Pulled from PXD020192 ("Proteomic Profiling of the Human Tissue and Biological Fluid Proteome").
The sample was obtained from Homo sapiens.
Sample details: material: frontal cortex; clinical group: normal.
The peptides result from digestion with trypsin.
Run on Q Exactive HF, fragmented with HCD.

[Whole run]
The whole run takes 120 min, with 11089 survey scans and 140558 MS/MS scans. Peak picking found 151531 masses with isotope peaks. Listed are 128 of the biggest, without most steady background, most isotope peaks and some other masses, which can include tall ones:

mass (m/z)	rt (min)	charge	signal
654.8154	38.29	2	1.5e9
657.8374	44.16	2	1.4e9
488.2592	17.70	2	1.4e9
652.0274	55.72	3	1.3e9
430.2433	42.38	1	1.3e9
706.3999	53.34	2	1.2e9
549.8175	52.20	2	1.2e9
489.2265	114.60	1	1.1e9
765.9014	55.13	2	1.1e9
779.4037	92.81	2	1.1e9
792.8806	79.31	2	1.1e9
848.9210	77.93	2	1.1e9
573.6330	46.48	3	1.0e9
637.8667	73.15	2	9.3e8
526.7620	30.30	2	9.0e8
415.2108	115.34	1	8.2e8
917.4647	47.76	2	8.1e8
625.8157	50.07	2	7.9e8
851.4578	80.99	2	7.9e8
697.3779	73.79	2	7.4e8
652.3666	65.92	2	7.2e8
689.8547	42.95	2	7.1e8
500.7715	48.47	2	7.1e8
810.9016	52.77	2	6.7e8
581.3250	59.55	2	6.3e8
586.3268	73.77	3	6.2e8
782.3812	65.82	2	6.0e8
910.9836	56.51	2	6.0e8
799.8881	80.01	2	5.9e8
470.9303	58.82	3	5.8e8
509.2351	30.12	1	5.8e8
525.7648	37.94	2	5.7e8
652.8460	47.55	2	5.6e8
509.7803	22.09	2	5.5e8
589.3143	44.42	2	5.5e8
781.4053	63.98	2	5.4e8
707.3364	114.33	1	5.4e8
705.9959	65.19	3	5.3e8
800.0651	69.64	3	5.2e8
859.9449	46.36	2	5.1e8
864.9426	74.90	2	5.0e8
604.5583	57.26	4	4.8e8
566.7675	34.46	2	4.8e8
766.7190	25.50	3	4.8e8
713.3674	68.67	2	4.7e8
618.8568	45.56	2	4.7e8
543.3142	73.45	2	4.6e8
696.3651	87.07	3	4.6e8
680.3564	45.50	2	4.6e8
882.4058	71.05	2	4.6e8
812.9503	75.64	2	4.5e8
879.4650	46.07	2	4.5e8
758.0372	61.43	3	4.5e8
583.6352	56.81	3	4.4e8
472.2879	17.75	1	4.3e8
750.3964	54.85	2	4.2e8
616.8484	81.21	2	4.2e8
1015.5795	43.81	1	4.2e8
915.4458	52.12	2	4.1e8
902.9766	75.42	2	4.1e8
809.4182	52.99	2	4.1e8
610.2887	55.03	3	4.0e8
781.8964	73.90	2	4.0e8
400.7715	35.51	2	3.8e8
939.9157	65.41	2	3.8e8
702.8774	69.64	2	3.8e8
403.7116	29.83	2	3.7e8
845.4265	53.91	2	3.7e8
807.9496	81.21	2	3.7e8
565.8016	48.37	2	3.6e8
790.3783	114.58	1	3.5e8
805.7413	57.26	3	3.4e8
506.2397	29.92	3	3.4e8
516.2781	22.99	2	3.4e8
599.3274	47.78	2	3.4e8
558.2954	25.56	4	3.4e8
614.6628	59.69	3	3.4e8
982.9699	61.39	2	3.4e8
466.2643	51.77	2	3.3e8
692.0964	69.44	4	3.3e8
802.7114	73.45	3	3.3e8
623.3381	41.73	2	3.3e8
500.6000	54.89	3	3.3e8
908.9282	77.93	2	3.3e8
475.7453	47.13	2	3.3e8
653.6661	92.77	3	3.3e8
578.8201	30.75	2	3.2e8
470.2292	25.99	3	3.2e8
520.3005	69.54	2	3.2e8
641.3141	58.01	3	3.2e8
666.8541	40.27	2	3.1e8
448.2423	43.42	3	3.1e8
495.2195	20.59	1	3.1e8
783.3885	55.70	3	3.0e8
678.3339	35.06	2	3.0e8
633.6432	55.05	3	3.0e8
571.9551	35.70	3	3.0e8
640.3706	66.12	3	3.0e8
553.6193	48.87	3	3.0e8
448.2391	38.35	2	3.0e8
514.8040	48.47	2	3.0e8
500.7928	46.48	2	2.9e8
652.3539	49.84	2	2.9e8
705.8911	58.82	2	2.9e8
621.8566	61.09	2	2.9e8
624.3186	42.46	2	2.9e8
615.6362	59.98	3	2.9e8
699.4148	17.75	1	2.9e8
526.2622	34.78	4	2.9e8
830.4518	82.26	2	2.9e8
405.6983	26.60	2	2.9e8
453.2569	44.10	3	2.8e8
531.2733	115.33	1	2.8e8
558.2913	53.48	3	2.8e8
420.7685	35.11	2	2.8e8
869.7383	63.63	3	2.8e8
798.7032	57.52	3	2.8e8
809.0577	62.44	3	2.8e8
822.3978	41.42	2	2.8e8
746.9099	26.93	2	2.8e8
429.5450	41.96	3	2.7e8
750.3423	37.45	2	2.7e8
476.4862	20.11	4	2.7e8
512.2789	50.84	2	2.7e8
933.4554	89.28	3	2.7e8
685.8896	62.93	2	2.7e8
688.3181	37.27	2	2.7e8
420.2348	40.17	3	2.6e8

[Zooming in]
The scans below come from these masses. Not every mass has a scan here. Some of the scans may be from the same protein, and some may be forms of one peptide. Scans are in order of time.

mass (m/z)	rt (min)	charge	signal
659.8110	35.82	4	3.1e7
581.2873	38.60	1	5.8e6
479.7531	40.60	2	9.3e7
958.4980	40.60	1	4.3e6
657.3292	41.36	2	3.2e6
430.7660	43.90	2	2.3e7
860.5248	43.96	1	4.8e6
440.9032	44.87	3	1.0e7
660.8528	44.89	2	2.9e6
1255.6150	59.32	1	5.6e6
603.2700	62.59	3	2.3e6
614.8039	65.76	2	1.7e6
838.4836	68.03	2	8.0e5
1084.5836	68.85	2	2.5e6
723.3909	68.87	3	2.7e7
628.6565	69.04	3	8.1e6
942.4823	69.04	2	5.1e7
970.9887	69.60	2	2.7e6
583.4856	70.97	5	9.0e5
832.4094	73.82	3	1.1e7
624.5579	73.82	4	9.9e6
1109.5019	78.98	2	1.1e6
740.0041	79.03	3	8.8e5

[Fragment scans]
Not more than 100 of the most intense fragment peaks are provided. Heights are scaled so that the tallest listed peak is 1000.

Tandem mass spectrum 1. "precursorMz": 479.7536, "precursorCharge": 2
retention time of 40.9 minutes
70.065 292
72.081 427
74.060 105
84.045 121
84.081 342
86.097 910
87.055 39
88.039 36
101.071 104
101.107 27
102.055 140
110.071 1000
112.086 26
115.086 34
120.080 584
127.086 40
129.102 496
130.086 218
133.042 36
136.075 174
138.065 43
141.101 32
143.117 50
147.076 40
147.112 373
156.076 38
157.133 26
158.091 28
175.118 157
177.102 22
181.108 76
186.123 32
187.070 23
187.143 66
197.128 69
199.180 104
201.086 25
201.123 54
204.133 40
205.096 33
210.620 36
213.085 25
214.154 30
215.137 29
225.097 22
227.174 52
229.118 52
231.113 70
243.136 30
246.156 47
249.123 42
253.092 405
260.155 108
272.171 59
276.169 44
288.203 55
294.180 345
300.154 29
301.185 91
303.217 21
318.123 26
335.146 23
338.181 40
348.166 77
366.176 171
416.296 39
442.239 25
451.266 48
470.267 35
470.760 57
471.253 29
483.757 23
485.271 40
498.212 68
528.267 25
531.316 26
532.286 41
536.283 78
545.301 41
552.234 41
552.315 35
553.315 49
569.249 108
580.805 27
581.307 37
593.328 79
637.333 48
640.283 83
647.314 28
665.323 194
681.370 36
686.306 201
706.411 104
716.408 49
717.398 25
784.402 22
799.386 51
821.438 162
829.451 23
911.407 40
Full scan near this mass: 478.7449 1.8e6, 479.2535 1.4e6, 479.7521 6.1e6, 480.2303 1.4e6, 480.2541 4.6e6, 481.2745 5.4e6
Candidate: HDIIGEFK
Probability: 99%
Runners-up: none close
Protein: Synaptotagmin-1 (SYT1, P21579)
Peaks accounted for:
84.045  E-H2O immonium
84.081  K-NH3 immonium
86.097  L/I immonium
88.039  D immonium
101.107  K immonium
102.055  E immonium
110.071  H immonium
120.080  F immonium
129.102  y1-H2O
130.086  y1-NH3
147.112  y1
187.070  int(GE)
199.180  int(II-CO)
201.123  int(DI-CO)
225.097  a2
227.174  int(II)
229.118  int(DI)
253.092  b2
276.169  y2-H2O
294.180  y2
300.154  int(IGE)
338.181  a3
348.166  b3-H2O
366.176  b3
536.283  b5
593.328  y5
647.314  b6-H2O
665.323  b6
706.411  y6
821.438  y7

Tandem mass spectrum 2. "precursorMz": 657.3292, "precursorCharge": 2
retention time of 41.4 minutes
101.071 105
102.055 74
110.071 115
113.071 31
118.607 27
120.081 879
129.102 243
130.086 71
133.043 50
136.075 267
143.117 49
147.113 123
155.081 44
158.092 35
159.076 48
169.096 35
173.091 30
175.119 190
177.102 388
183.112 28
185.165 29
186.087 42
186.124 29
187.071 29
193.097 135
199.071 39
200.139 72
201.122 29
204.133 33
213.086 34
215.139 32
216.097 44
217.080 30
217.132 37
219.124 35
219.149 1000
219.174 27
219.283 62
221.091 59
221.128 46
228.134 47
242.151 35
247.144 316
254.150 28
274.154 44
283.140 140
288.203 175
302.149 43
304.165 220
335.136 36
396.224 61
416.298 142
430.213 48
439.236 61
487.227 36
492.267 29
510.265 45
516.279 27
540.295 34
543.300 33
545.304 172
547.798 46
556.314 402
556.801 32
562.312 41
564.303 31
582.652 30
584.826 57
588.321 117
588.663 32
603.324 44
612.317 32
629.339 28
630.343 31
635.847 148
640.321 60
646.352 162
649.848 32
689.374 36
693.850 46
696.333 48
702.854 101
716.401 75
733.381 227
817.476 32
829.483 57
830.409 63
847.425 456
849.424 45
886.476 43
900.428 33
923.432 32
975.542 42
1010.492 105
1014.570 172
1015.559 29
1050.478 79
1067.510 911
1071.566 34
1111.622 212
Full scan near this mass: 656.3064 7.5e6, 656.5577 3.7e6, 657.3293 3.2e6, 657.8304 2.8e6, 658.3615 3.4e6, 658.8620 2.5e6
Candidate: FVGYNSTGAELR
Probability: 99%
Runners-up: none close
Protein: Synaptotagmin-1 (SYT1, P21579)
Peaks accounted for:
102.055  E immonium
120.081  F immonium
136.075  Y immonium
158.092  y1-NH3
159.076  int(TG)
175.119  y1
193.097  int(GY-CO)
219.149  a2
221.091  int(GY)
247.144  b2
288.203  y2
304.165  b3
335.136  int(GYN)
545.304  y5
646.352  y6
733.381  y7
847.425  y8
1010.492  y9
1050.478  y10-NH3
1067.510  y10

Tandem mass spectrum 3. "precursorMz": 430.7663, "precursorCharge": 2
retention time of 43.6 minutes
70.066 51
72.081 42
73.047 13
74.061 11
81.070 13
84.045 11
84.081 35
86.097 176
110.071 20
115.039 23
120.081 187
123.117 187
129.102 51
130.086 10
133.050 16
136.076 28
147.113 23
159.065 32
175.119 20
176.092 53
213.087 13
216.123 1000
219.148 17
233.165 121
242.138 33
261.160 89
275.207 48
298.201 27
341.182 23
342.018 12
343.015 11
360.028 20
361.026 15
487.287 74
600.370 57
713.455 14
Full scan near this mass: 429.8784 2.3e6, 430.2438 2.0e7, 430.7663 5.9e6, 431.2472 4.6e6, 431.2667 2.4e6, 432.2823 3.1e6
Candidate: FLLPDKK
Probability: 99%
Runners-up: none close
Protein: Synaptotagmin-1 (SYT1, P21579) (or a close relative)
Peaks accounted for:
70.066  P immonium
84.081  K-NH3 immonium
86.097  L/I immonium
120.081  F immonium
129.102  y1-H2O
130.086  y1-NH3
147.113  y1
233.165  a2
261.160  b2
275.207  y2
341.182  int(PDK)
487.287  y4
600.370  y5
713.455  y6

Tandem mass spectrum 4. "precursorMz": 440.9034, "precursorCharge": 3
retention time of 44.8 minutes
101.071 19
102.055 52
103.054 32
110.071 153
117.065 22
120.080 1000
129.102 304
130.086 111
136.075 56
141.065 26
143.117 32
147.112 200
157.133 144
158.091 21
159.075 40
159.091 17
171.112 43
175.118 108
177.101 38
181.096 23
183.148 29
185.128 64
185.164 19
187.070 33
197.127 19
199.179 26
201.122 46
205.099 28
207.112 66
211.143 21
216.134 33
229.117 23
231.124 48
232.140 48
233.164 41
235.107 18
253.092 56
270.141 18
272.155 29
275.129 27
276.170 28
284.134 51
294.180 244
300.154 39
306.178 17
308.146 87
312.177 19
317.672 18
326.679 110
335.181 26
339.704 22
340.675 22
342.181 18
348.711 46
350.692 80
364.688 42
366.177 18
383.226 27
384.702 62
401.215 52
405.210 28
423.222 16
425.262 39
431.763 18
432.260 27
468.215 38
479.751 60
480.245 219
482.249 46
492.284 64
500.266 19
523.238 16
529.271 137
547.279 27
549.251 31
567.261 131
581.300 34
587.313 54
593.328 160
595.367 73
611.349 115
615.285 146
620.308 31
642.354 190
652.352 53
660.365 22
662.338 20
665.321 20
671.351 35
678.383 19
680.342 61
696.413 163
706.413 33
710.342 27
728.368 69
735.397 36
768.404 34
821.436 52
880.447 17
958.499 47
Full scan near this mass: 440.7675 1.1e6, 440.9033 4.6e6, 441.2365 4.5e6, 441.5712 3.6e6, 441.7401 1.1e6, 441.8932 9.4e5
Compared with scan 1, this peptide measures about 362.20 Da heavier. Recurring here: scan 1's y1, y2, y5, y6 and y7. Moved by the same mass: scan 1's b2 to 615.285 (b5 here), b3 to 728.368 (b6 here).
Candidate: FSKHDIIGEFK
Probability: 99%
Runners-up: none close
Protein: Synaptotagmin-1 (SYT1, P21579)
Peaks accounted for:
102.055  E immonium
110.071  H immonium
120.080  F immonium
129.102  y1-H2O
130.086  y1-NH3
143.117  int(IG-CO)
147.112  y1
159.075  int(GE-CO)
171.112  int(IG)
187.070  int(GE)
201.122  int(DI-CO)
207.112  a2
216.134  int(SK)
229.117  int(DI)
235.107  b2
253.092  int(HD)
276.170  y2-H2O
294.180  y2
300.154  int(IGE)
308.146  b5²⁺
364.688  b6²⁺
366.177  int(HDI)
405.210  y3-H2O
423.222  y3
468.215  int(SKHD)
479.751  y8²⁺
480.245  y4
482.249  b4-H2O
500.266  b4
587.313  y10²⁺
593.328  y5
615.285  b5
706.413  y6
728.368  b6
821.436  y7
958.499  y8

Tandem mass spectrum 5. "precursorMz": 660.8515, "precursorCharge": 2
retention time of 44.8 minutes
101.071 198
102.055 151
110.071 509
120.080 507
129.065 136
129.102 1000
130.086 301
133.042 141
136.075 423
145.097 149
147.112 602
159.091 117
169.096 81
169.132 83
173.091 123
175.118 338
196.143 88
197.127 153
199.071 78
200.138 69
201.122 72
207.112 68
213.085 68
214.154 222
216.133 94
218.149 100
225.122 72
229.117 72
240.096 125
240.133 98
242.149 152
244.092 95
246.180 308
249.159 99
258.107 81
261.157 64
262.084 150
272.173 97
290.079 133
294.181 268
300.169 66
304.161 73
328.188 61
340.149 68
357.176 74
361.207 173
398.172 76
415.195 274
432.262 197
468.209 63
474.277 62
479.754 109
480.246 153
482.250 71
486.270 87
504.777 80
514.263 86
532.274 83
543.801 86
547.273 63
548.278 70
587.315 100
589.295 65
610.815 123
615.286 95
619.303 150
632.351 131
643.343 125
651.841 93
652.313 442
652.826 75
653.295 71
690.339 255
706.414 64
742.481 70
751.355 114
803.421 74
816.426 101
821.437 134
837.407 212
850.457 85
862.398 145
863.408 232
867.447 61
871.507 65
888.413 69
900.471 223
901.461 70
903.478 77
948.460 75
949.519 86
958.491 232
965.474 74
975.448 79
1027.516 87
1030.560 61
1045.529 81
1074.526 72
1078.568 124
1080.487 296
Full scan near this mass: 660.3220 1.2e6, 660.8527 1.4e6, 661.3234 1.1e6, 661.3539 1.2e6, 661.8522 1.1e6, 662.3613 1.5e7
Same neutral mass as scan 4, in a different charge state and at about the same time. Shared peaks include that scan's y1, y2, y4, y6, y7, y8, y8²⁺ and y10²⁺.
Candidate: FSKHDIIGEFK
Probability: 99%
Runners-up: none close
Protein: Synaptotagmin-1 (SYT1, P21579)
Peaks accounted for:
102.055  E immonium
110.071  H immonium
120.080  F immonium
129.102  y1-H2O
130.086  y1-NH3
147.112  y1
207.112  a2
294.181  y2
479.754  y8²⁺
480.246  y4
482.250  b4-H2O
514.263  b9²⁺
543.801  y9²⁺
587.315  y10²⁺
615.286  b5
651.841  p-H2O²⁺
706.414  y6
803.421  y7-H2O
821.437  y7
958.491  y8
1027.516  b9

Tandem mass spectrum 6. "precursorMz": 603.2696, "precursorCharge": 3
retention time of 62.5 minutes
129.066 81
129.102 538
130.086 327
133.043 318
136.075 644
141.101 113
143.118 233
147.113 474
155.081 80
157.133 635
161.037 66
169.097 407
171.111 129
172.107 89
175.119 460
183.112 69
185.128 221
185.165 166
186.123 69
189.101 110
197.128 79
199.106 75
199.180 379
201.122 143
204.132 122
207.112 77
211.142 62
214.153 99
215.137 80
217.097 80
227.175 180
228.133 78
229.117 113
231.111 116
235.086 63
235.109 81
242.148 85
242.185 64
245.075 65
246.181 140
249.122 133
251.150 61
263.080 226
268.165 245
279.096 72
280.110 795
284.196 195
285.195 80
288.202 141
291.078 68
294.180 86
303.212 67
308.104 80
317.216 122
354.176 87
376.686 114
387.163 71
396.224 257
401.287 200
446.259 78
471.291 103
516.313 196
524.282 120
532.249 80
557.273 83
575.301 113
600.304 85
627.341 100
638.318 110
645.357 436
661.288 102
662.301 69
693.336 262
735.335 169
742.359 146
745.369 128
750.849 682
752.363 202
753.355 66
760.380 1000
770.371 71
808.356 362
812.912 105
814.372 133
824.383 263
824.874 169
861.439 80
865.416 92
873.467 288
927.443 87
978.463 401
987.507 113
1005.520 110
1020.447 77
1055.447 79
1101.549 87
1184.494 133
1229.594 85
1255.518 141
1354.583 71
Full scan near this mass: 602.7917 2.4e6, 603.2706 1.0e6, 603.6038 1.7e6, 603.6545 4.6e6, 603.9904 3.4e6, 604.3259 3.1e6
Candidate: C[Carbamidomethyl]FDADRFSSFEEAVK
Probability: 99%
Runners-up: none close
Protein: Receptor-type tyrosine-protein phosphatase zeta (PTPRZ1, P23471)
Peaks accounted for:
129.102  y1-H2O
130.086  y1-NH3
133.043  a1
147.113  y1
246.181  y2
280.110  a2
308.104  b2
317.216  y3
446.259  y4
575.301  y5
600.304  y10²⁺
693.336  y12²⁺
750.849  y13²⁺
824.383  y14²⁺

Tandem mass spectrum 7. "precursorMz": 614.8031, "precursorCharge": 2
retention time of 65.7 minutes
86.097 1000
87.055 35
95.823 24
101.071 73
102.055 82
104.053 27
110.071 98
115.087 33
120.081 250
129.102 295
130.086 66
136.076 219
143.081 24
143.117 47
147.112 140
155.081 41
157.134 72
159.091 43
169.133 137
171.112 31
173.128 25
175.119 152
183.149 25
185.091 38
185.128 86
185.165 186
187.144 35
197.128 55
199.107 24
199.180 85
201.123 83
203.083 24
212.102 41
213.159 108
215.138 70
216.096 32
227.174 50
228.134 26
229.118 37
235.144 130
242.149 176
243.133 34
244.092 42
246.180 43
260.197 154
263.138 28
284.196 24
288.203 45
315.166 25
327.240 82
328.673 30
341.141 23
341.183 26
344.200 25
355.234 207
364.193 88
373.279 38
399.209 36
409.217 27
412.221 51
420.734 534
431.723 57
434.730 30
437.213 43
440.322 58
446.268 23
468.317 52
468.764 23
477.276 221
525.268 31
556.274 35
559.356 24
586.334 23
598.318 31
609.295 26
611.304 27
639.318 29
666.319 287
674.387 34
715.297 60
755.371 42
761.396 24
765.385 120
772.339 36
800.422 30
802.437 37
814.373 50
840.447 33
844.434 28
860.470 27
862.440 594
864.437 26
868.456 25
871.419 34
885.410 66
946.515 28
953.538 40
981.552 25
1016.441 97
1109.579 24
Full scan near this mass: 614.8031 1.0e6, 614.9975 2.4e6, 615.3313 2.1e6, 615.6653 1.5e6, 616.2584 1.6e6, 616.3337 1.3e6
Candidate: LVMAVYDFDR
Probability: 70%
Runners-up: something unlisted [30%]
Protein: Synaptotagmin-1 (SYT1, P21579) (or a close relative), if the peptide is right
Peaks accounted for:
86.097  L/I immonium
104.053  M immonium
120.081  F immonium
136.076  Y immonium
175.119  y1
185.165  a2
213.159  b2
344.200  b3
437.213  y3
715.297  y5
814.373  y6
885.410  y7
1016.441  y8

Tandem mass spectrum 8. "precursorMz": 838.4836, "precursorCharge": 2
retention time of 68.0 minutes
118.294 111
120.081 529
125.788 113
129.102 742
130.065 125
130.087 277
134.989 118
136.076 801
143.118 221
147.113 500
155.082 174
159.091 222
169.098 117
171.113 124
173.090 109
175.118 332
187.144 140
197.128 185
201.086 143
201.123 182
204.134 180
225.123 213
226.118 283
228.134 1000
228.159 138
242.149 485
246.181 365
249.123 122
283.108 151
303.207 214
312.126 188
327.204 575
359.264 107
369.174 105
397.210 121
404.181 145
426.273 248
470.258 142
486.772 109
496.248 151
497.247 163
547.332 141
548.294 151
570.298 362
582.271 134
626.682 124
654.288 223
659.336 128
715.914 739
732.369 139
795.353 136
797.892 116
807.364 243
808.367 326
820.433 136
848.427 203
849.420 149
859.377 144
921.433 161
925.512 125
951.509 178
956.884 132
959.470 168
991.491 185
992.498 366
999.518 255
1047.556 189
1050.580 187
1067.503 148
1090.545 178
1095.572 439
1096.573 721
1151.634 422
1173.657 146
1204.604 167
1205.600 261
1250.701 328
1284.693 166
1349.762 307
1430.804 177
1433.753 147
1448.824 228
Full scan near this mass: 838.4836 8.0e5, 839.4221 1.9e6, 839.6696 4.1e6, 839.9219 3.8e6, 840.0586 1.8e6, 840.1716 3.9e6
Candidate: VQVVVTVLDYDKIGK
Probability: 65%
Runners-up: VQVVVTVLDYDKLGK [35%]
The sequence fits with Ile and with Leu.
Protein: Synaptotagmin-1 (SYT1, P21579) (or a close relative)
Peaks accounted for, assuming the first:
129.102  y1-H2O
130.087  y1-NH3
136.076  Y immonium
147.113  y1
204.134  y2
228.134  b2
327.204  b3
426.273  b4
715.914  y13-H2O²⁺
820.433  y7-H2O
951.509  y8
1050.580  y9
1151.634  y10
1250.701  y11
1349.762  y12
1430.804  y13-H2O
1448.824  y13

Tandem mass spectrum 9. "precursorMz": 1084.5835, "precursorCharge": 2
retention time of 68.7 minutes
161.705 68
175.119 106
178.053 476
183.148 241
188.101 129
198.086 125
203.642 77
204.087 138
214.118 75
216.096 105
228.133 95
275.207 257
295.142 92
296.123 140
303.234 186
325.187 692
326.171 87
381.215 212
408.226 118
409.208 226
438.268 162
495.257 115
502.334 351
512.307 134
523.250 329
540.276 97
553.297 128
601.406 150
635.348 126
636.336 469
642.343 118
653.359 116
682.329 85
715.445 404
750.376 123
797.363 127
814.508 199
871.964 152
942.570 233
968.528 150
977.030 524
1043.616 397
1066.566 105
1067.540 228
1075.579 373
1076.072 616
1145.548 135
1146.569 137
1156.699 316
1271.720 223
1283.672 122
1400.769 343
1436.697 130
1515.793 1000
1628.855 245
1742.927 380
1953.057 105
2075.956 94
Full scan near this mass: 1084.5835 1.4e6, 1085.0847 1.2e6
Candidate: QSPINIDEDLTQVNVNLKK
Probability: 99%
Runners-up: none close
Protein: Receptor-type tyrosine-protein phosphatase zeta (PTPRZ1, P23471)
Peaks accounted for:
188.101  a2
198.086  b2-H2O
214.118  int(VN)
216.096  b2
228.133  int(IN)
275.207  y2
295.142  b3-H2O
296.123  b3-NH3
325.187  int(PIN)
408.226  b4-H2O
409.208  b4-NH3
438.268  int(PINI)
502.334  y4
523.250  b5-NH3
540.276  b5
553.297  int(PINID)
601.406  y5
635.348  b6-H2O
636.336  b6-NH3
653.359  b6
715.445  y6
750.376  b7-H2O
814.508  y7
871.964  y15²⁺
942.570  y8
968.528  y17-NH3²⁺
977.030  y17²⁺
1043.616  y9
1075.579  p-H2O²⁺
1076.072  p-NH3²⁺
1156.699  y10
1271.720  y11
1400.769  y12
1436.697  b13-NH3
1515.793  y13
1742.927  y15
1953.057  y17

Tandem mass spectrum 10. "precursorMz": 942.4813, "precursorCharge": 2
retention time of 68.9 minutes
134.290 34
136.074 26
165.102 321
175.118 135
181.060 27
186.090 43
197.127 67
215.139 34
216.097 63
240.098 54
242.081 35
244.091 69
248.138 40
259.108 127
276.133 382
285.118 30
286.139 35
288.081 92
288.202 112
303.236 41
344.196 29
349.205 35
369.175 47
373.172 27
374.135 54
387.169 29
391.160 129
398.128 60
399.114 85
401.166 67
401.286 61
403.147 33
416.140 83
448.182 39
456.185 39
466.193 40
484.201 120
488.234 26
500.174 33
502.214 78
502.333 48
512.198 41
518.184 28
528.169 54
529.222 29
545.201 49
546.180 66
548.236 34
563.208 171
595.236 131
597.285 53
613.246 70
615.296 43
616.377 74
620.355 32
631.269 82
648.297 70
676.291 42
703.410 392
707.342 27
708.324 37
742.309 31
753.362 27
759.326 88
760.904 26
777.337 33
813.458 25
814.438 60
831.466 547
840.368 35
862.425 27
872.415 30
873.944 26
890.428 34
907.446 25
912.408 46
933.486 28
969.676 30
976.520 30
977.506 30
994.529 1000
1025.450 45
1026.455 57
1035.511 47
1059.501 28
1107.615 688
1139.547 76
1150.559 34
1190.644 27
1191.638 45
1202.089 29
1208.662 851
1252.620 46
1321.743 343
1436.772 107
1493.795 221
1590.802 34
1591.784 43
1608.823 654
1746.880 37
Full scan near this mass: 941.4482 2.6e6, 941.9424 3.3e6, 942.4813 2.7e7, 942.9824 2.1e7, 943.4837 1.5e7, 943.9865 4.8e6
Candidate: FQDGDLTLYQSNTILR
Probability: 99%
Runners-up: none close
Protein: Glutathione S-transferase P (GSTP1, P09211)
Peaks accounted for:
136.074  Y immonium
175.118  y1
197.127  int(LT-H2O)
215.139  int(LT)
216.097  int(QS)
244.091  int(QD)
248.138  a2
259.108  b2-NH3
276.133  b2
286.139  int(GDL)
288.081  int(DGD)
288.202  y2
374.135  b3-NH3
391.160  b3
401.166  int(DGDL)
401.286  y3
416.140  int(QDGD)
448.182  b4
502.333  y4
545.201  b5-H2O
546.180  b5-NH3
563.208  b5
616.377  y5
648.297  a6
676.291  b6
703.410  y6
759.326  b7-H2O
777.337  b7
813.458  y7-H2O
814.438  y7-NH3
831.466  y7
862.425  a8
872.415  b8-H2O
890.428  b8
976.520  y8-H2O
977.506  y8-NH3
994.529  y8
1107.615  y9
1190.644  y10-H2O
1191.638  y10-NH3
1208.662  y10
1321.743  y11
1436.772  y12
1493.795  y13
1590.802  y14-H2O
1591.784  y14-NH3
1608.823  y14

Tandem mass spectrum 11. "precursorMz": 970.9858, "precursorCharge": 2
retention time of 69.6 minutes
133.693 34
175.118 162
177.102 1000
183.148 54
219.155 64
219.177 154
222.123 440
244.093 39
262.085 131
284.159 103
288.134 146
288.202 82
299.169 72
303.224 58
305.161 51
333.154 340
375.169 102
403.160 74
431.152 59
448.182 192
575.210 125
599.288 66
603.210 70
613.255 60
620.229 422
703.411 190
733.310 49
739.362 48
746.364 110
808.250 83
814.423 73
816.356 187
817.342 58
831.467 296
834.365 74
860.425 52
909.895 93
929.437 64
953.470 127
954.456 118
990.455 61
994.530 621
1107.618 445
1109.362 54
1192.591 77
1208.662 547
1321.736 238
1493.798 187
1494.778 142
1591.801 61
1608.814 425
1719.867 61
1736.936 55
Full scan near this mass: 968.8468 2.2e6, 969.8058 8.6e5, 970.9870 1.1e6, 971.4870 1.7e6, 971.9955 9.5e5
Relative to scan 10, this peptide measures about 57.01 Da heavier. Recurring here: that scan's y6, y7, y8, y9, y10, y11, y13 and y14. Moved by the same mass: scan 10's b5 to 620.229, b6 to 733.310, b7 to 834.365.
Candidate: [Carbamidomethyl]-FQDGDLTLYQSNTILR
Probability: 55%
Runners-up: something unlisted [45%]
Protein: Glutathione S-transferase P (GSTP1, P09211), if the peptide is right
Peaks accounted for:
175.118  y1
177.102  a1
244.093  int(QD)
288.202  y2
305.161  a2
333.154  b2
431.152  b3-NH3
448.182  b3
603.210  b5-NH3
620.229  b5
703.411  y6
733.310  b6
816.356  b7-H2O
817.342  b7-NH3
831.467  y7
834.365  b7
860.425  y15-NH3²⁺
929.437  b8-H2O
994.530  y8
1107.618  y9
1208.662  y10
1321.736  y11
1493.798  y13
1591.801  y14-NH3
1608.814  y14
1719.867  y15-NH3

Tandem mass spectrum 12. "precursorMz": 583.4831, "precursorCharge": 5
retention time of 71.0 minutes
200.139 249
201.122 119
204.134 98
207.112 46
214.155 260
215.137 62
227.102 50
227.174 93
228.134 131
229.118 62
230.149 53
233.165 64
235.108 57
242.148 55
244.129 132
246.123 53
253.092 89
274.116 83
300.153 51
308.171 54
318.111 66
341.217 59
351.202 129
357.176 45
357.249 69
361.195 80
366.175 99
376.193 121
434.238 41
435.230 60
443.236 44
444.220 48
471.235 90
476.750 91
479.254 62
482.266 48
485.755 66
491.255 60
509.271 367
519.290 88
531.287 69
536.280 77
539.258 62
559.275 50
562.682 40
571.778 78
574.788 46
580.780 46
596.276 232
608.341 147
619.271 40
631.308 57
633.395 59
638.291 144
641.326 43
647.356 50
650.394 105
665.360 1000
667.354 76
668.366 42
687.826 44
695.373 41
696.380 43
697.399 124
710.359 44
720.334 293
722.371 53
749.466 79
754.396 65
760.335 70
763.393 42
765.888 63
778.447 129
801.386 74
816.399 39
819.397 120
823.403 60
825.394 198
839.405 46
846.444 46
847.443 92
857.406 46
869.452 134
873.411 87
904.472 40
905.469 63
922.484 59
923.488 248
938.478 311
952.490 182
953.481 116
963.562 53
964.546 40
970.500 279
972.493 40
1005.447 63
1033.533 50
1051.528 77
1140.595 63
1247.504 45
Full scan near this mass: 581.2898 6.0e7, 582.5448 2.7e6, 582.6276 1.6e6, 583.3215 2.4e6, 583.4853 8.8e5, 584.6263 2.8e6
Candidate: HDIIGEFKVPM[Carbamidomethyl]NTVDFGHVTEEWR
Probability: 30%
Runners-up: HDIIGEFK[Carbamidomethyl]VPMNTVDFGHVTEEWR [5%]; something unlisted [65%]
Positional isomers that this scan does not fully resolve.
Protein: Synaptotagmin-1 (SYT1, P21579), if the peptide is right
Peaks accounted for, assuming the first:
253.092  b2
361.195  y2
366.175  b3
479.254  b4
536.280  b5
571.778  y9-H2O²⁺
580.780  y9²⁺
638.291  y10²⁺
687.826  y11²⁺
720.334  y5
801.386  y6-H2O
819.397  y6
922.484  b8-H2O
1051.528  y17²⁺

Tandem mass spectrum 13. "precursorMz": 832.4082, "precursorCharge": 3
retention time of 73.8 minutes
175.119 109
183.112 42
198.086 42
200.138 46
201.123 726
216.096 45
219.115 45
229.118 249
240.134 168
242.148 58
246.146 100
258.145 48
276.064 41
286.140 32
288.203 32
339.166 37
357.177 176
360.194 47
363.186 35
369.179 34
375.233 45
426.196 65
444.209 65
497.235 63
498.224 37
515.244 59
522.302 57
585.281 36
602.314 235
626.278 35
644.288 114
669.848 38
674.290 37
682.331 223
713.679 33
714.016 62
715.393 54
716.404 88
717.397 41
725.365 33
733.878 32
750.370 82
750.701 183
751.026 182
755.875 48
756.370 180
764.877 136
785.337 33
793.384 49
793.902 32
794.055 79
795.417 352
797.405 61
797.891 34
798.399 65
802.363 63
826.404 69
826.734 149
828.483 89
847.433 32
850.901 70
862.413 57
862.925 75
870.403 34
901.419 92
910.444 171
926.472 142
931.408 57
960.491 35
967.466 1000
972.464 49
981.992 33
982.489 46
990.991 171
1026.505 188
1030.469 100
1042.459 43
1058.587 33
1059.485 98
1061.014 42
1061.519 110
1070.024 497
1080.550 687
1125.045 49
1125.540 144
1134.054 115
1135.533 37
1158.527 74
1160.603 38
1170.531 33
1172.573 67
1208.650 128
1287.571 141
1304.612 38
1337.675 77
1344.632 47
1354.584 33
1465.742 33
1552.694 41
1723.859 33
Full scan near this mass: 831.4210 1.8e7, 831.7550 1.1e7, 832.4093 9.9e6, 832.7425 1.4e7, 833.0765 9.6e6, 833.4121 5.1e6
Candidate: DLQSAEKEEQEKLGDIC[Carbamidomethyl]FSLR
Probability: 99%
Runners-up: none close
Protein: Synaptotagmin-1 (SYT1, P21579)
Peaks accounted for:
175.119  y1
198.086  int(QS-H2O)
201.123  a2
216.096  int(QS)
229.118  b2
240.134  int(EK-H2O)
242.148  int(LQ)
258.145  int(EK)
286.140  int(LGD)
288.203  y2
339.166  b3-H2O
357.177  b3
375.233  y3
426.196  b4-H2O
444.209  b4
497.235  b5-H2O
498.224  b5-NH3
515.244  b5
522.302  y4
626.278  b6-H2O
644.288  b6
682.331  y5
713.679  y18³⁺
714.016  y18³⁺ M+1
755.875  b13-H2O²⁺
756.370  b13-NH3²⁺
764.877  b13²⁺
793.384  b14²⁺
795.417  y6
797.891  y13²⁺
798.399  y13²⁺ M+1
826.404  p-H2O³⁺
826.734  p-NH3³⁺
850.901  b15²⁺
862.413  y14²⁺
901.419  b8
910.444  y7
926.472  y15²⁺
967.466  y8
981.992  y16-H2O²⁺
982.489  y16-H2O²⁺ M+1
990.991  y16²⁺
1026.505  y17²⁺
1030.469  b9
1061.519  y18-NH3²⁺
1070.024  y18²⁺
1080.550  y9
1125.045  y19-H2O²⁺
1125.540  y19-NH3²⁺
1134.054  y19²⁺
1158.527  b10
1208.650  y10
1287.571  b11
1337.675  y11
1465.742  y12

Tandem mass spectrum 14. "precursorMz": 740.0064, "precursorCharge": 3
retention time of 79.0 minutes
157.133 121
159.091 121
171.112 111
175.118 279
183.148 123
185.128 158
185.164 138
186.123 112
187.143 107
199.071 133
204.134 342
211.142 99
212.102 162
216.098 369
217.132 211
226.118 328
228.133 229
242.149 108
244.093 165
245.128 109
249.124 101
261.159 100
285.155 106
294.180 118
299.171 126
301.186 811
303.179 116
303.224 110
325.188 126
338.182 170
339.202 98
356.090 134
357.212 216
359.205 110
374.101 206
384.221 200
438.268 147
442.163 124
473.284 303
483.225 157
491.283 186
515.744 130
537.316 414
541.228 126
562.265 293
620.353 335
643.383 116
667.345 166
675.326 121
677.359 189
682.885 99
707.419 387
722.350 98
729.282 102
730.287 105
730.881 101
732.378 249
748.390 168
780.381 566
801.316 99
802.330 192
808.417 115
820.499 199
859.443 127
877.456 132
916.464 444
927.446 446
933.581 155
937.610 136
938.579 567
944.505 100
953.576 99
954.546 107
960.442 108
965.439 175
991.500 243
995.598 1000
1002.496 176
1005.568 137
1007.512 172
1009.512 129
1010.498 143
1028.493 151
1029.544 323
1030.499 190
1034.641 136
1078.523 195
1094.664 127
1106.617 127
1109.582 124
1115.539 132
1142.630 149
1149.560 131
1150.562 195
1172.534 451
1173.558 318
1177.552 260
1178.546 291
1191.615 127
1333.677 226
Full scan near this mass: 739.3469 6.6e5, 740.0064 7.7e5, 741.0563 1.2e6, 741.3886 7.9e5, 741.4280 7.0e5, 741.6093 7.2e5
Candidate: SSSPNNTNPFGSTFC[Carbamidomethyl]FGLQR
Probability: 99%
Runners-up: none close
Protein: Phagosome assembly factor 1 (PHAF1, Q9BSU1)
Peaks accounted for:
175.118  y1
244.093  b3-H2O
303.179  y2
473.284  y4
620.353  y5
780.381  y6
802.330  b8
927.446  y7
1010.498  y8-H2O
1028.493  y8
1115.539  y9
1172.534  y10

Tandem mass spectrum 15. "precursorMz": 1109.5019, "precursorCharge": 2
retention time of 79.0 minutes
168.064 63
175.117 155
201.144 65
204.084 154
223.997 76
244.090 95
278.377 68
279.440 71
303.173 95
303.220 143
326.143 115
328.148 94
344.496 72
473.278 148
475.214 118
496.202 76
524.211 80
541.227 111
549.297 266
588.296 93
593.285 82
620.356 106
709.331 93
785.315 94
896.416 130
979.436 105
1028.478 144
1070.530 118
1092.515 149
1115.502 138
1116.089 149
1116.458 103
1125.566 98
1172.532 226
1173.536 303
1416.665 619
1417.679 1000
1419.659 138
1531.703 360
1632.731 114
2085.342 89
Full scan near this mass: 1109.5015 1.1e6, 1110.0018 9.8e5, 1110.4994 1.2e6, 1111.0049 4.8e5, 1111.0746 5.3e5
Same neutral mass as scan 14, in a different charge state and at about the same time. Shared peaks include that scan's y1, y2, y4, y5, y8 and y10.
Candidate: SSSPNNTNPFGSTFC[Carbamidomethyl]FGLQR
Probability: 90%
Runners-up: none close
Protein: Phagosome assembly factor 1 (PHAF1, Q9BSU1)
Peaks accounted for:
175.117  y1
244.090  b3-H2O
303.173  y2
326.143  int(PNN)
473.278  y4
541.227  int(PNNTN)
620.356  y5
785.315  b8-NH3
1028.478  y8
1115.502  y9
1172.532  y10
1173.536  y10 M+1
1416.665  y12
1417.679  y12 M+1

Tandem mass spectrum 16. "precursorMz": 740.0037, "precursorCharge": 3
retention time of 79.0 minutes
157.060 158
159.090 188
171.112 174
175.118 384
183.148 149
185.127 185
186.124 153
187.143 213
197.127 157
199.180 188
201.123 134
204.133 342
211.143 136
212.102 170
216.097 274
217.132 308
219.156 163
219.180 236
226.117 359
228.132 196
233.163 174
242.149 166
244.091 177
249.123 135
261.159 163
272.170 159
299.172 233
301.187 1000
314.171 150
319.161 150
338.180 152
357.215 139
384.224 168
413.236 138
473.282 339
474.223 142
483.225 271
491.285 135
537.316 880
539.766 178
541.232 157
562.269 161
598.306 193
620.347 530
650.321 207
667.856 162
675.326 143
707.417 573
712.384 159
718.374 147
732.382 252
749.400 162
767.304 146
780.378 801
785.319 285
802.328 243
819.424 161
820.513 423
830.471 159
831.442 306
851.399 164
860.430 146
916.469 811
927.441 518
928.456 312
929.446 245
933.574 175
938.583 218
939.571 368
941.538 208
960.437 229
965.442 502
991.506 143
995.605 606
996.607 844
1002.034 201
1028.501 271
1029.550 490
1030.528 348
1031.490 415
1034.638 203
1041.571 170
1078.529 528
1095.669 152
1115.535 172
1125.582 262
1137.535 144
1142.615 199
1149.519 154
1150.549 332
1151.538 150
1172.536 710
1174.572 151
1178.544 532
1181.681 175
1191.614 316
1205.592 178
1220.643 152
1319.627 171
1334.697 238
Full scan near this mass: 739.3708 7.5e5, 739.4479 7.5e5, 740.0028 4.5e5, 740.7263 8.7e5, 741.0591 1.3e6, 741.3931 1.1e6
The same neutral mass as scan 15, at another charge and at about the same time. Recurring here: that scan's y1, y4, y5, y8 and y10.
Candidate: SSSPNNTNPFGSTFC[Carbamidomethyl]FGLQR
Probability: 99%
Runners-up: none close
Protein: Phagosome assembly factor 1 (PHAF1, Q9BSU1)
Peaks accounted for:
157.060  b2-H2O
175.118  y1
244.091  b3-H2O
473.282  y4
620.347  y5
780.378  y6
785.319  b8-NH3
802.328  b8
927.441  y7
1028.501  y8
1115.535  y9
1172.536  y10
1319.627  y11

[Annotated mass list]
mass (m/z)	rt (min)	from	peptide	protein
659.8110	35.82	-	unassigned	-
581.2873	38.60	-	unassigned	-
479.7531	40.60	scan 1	HDIIGEFK	SYT1
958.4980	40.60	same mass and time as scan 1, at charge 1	HDIIGEFK	SYT1
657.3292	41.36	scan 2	FVGYNSTGAELR	SYT1
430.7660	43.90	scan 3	FLLPDKK	SYT1 (or a close relative)
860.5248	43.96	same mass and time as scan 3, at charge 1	FLLPDKK	SYT1 (or a close relative)
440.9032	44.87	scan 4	FSKHDIIGEFK	SYT1
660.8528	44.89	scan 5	FSKHDIIGEFK	SYT1
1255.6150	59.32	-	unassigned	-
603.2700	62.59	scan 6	C[Carbamidomethyl]FDADRFSSFEEAVK	PTPRZ1
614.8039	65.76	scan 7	LVMAVYDFDR (uncertain)	SYT1 (or a close relative), if the peptide is right
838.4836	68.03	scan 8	VQVVVTVLDYDKIGK (I or L uncertain)	SYT1 (or a close relative)
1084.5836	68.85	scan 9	QSPINIDEDLTQVNVNLKK	PTPRZ1
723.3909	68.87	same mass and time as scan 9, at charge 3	QSPINIDEDLTQVNVNLKK	PTPRZ1
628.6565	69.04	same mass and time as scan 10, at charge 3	FQDGDLTLYQSNTILR	GSTP1
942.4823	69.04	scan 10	FQDGDLTLYQSNTILR	GSTP1
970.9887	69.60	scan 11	[Carbamidomethyl]-FQDGDLTLYQSNTILR (uncertain)	GSTP1, if the peptide is right
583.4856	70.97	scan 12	HDIIGEFKVPM[Carbamidomethyl]NTVDFGHVTEEWR (only a guess)	SYT1, if the peptide is right
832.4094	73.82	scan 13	DLQSAEKEEQEKLGDIC[Carbamidomethyl]FSLR	SYT1
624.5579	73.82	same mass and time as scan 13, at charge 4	DLQSAEKEEQEKLGDIC[Carbamidomethyl]FSLR	SYT1
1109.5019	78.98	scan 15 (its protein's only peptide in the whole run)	SSSPNNTNPFGSTFC[Carbamidomethyl]FGLQR	PHAF1 (rests on one peptide)
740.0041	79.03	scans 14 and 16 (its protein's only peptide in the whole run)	SSSPNNTNPFGSTFC[Carbamidomethyl]FGLQR	PHAF1 (rests on one peptide)

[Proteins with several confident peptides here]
- Scans 1, 2, 3, 4, 5, 8 and 13: 6 peptides of Synaptotagmin-1 (SYT1, P21579). These scans cover residues 185-191, 235-245, 262-282, 356-370 and 378-389 of its 422 residues. 2 of the peptides could also come from a close relative. Scans 7 and 12 may belong here too.
- Scans 6 and 9: 2 peptides of Receptor-type tyrosine-protein phosphatase zeta (PTPRZ1, P23471). These scans cover residues 61-79 and 157-171 of its 2315 residues.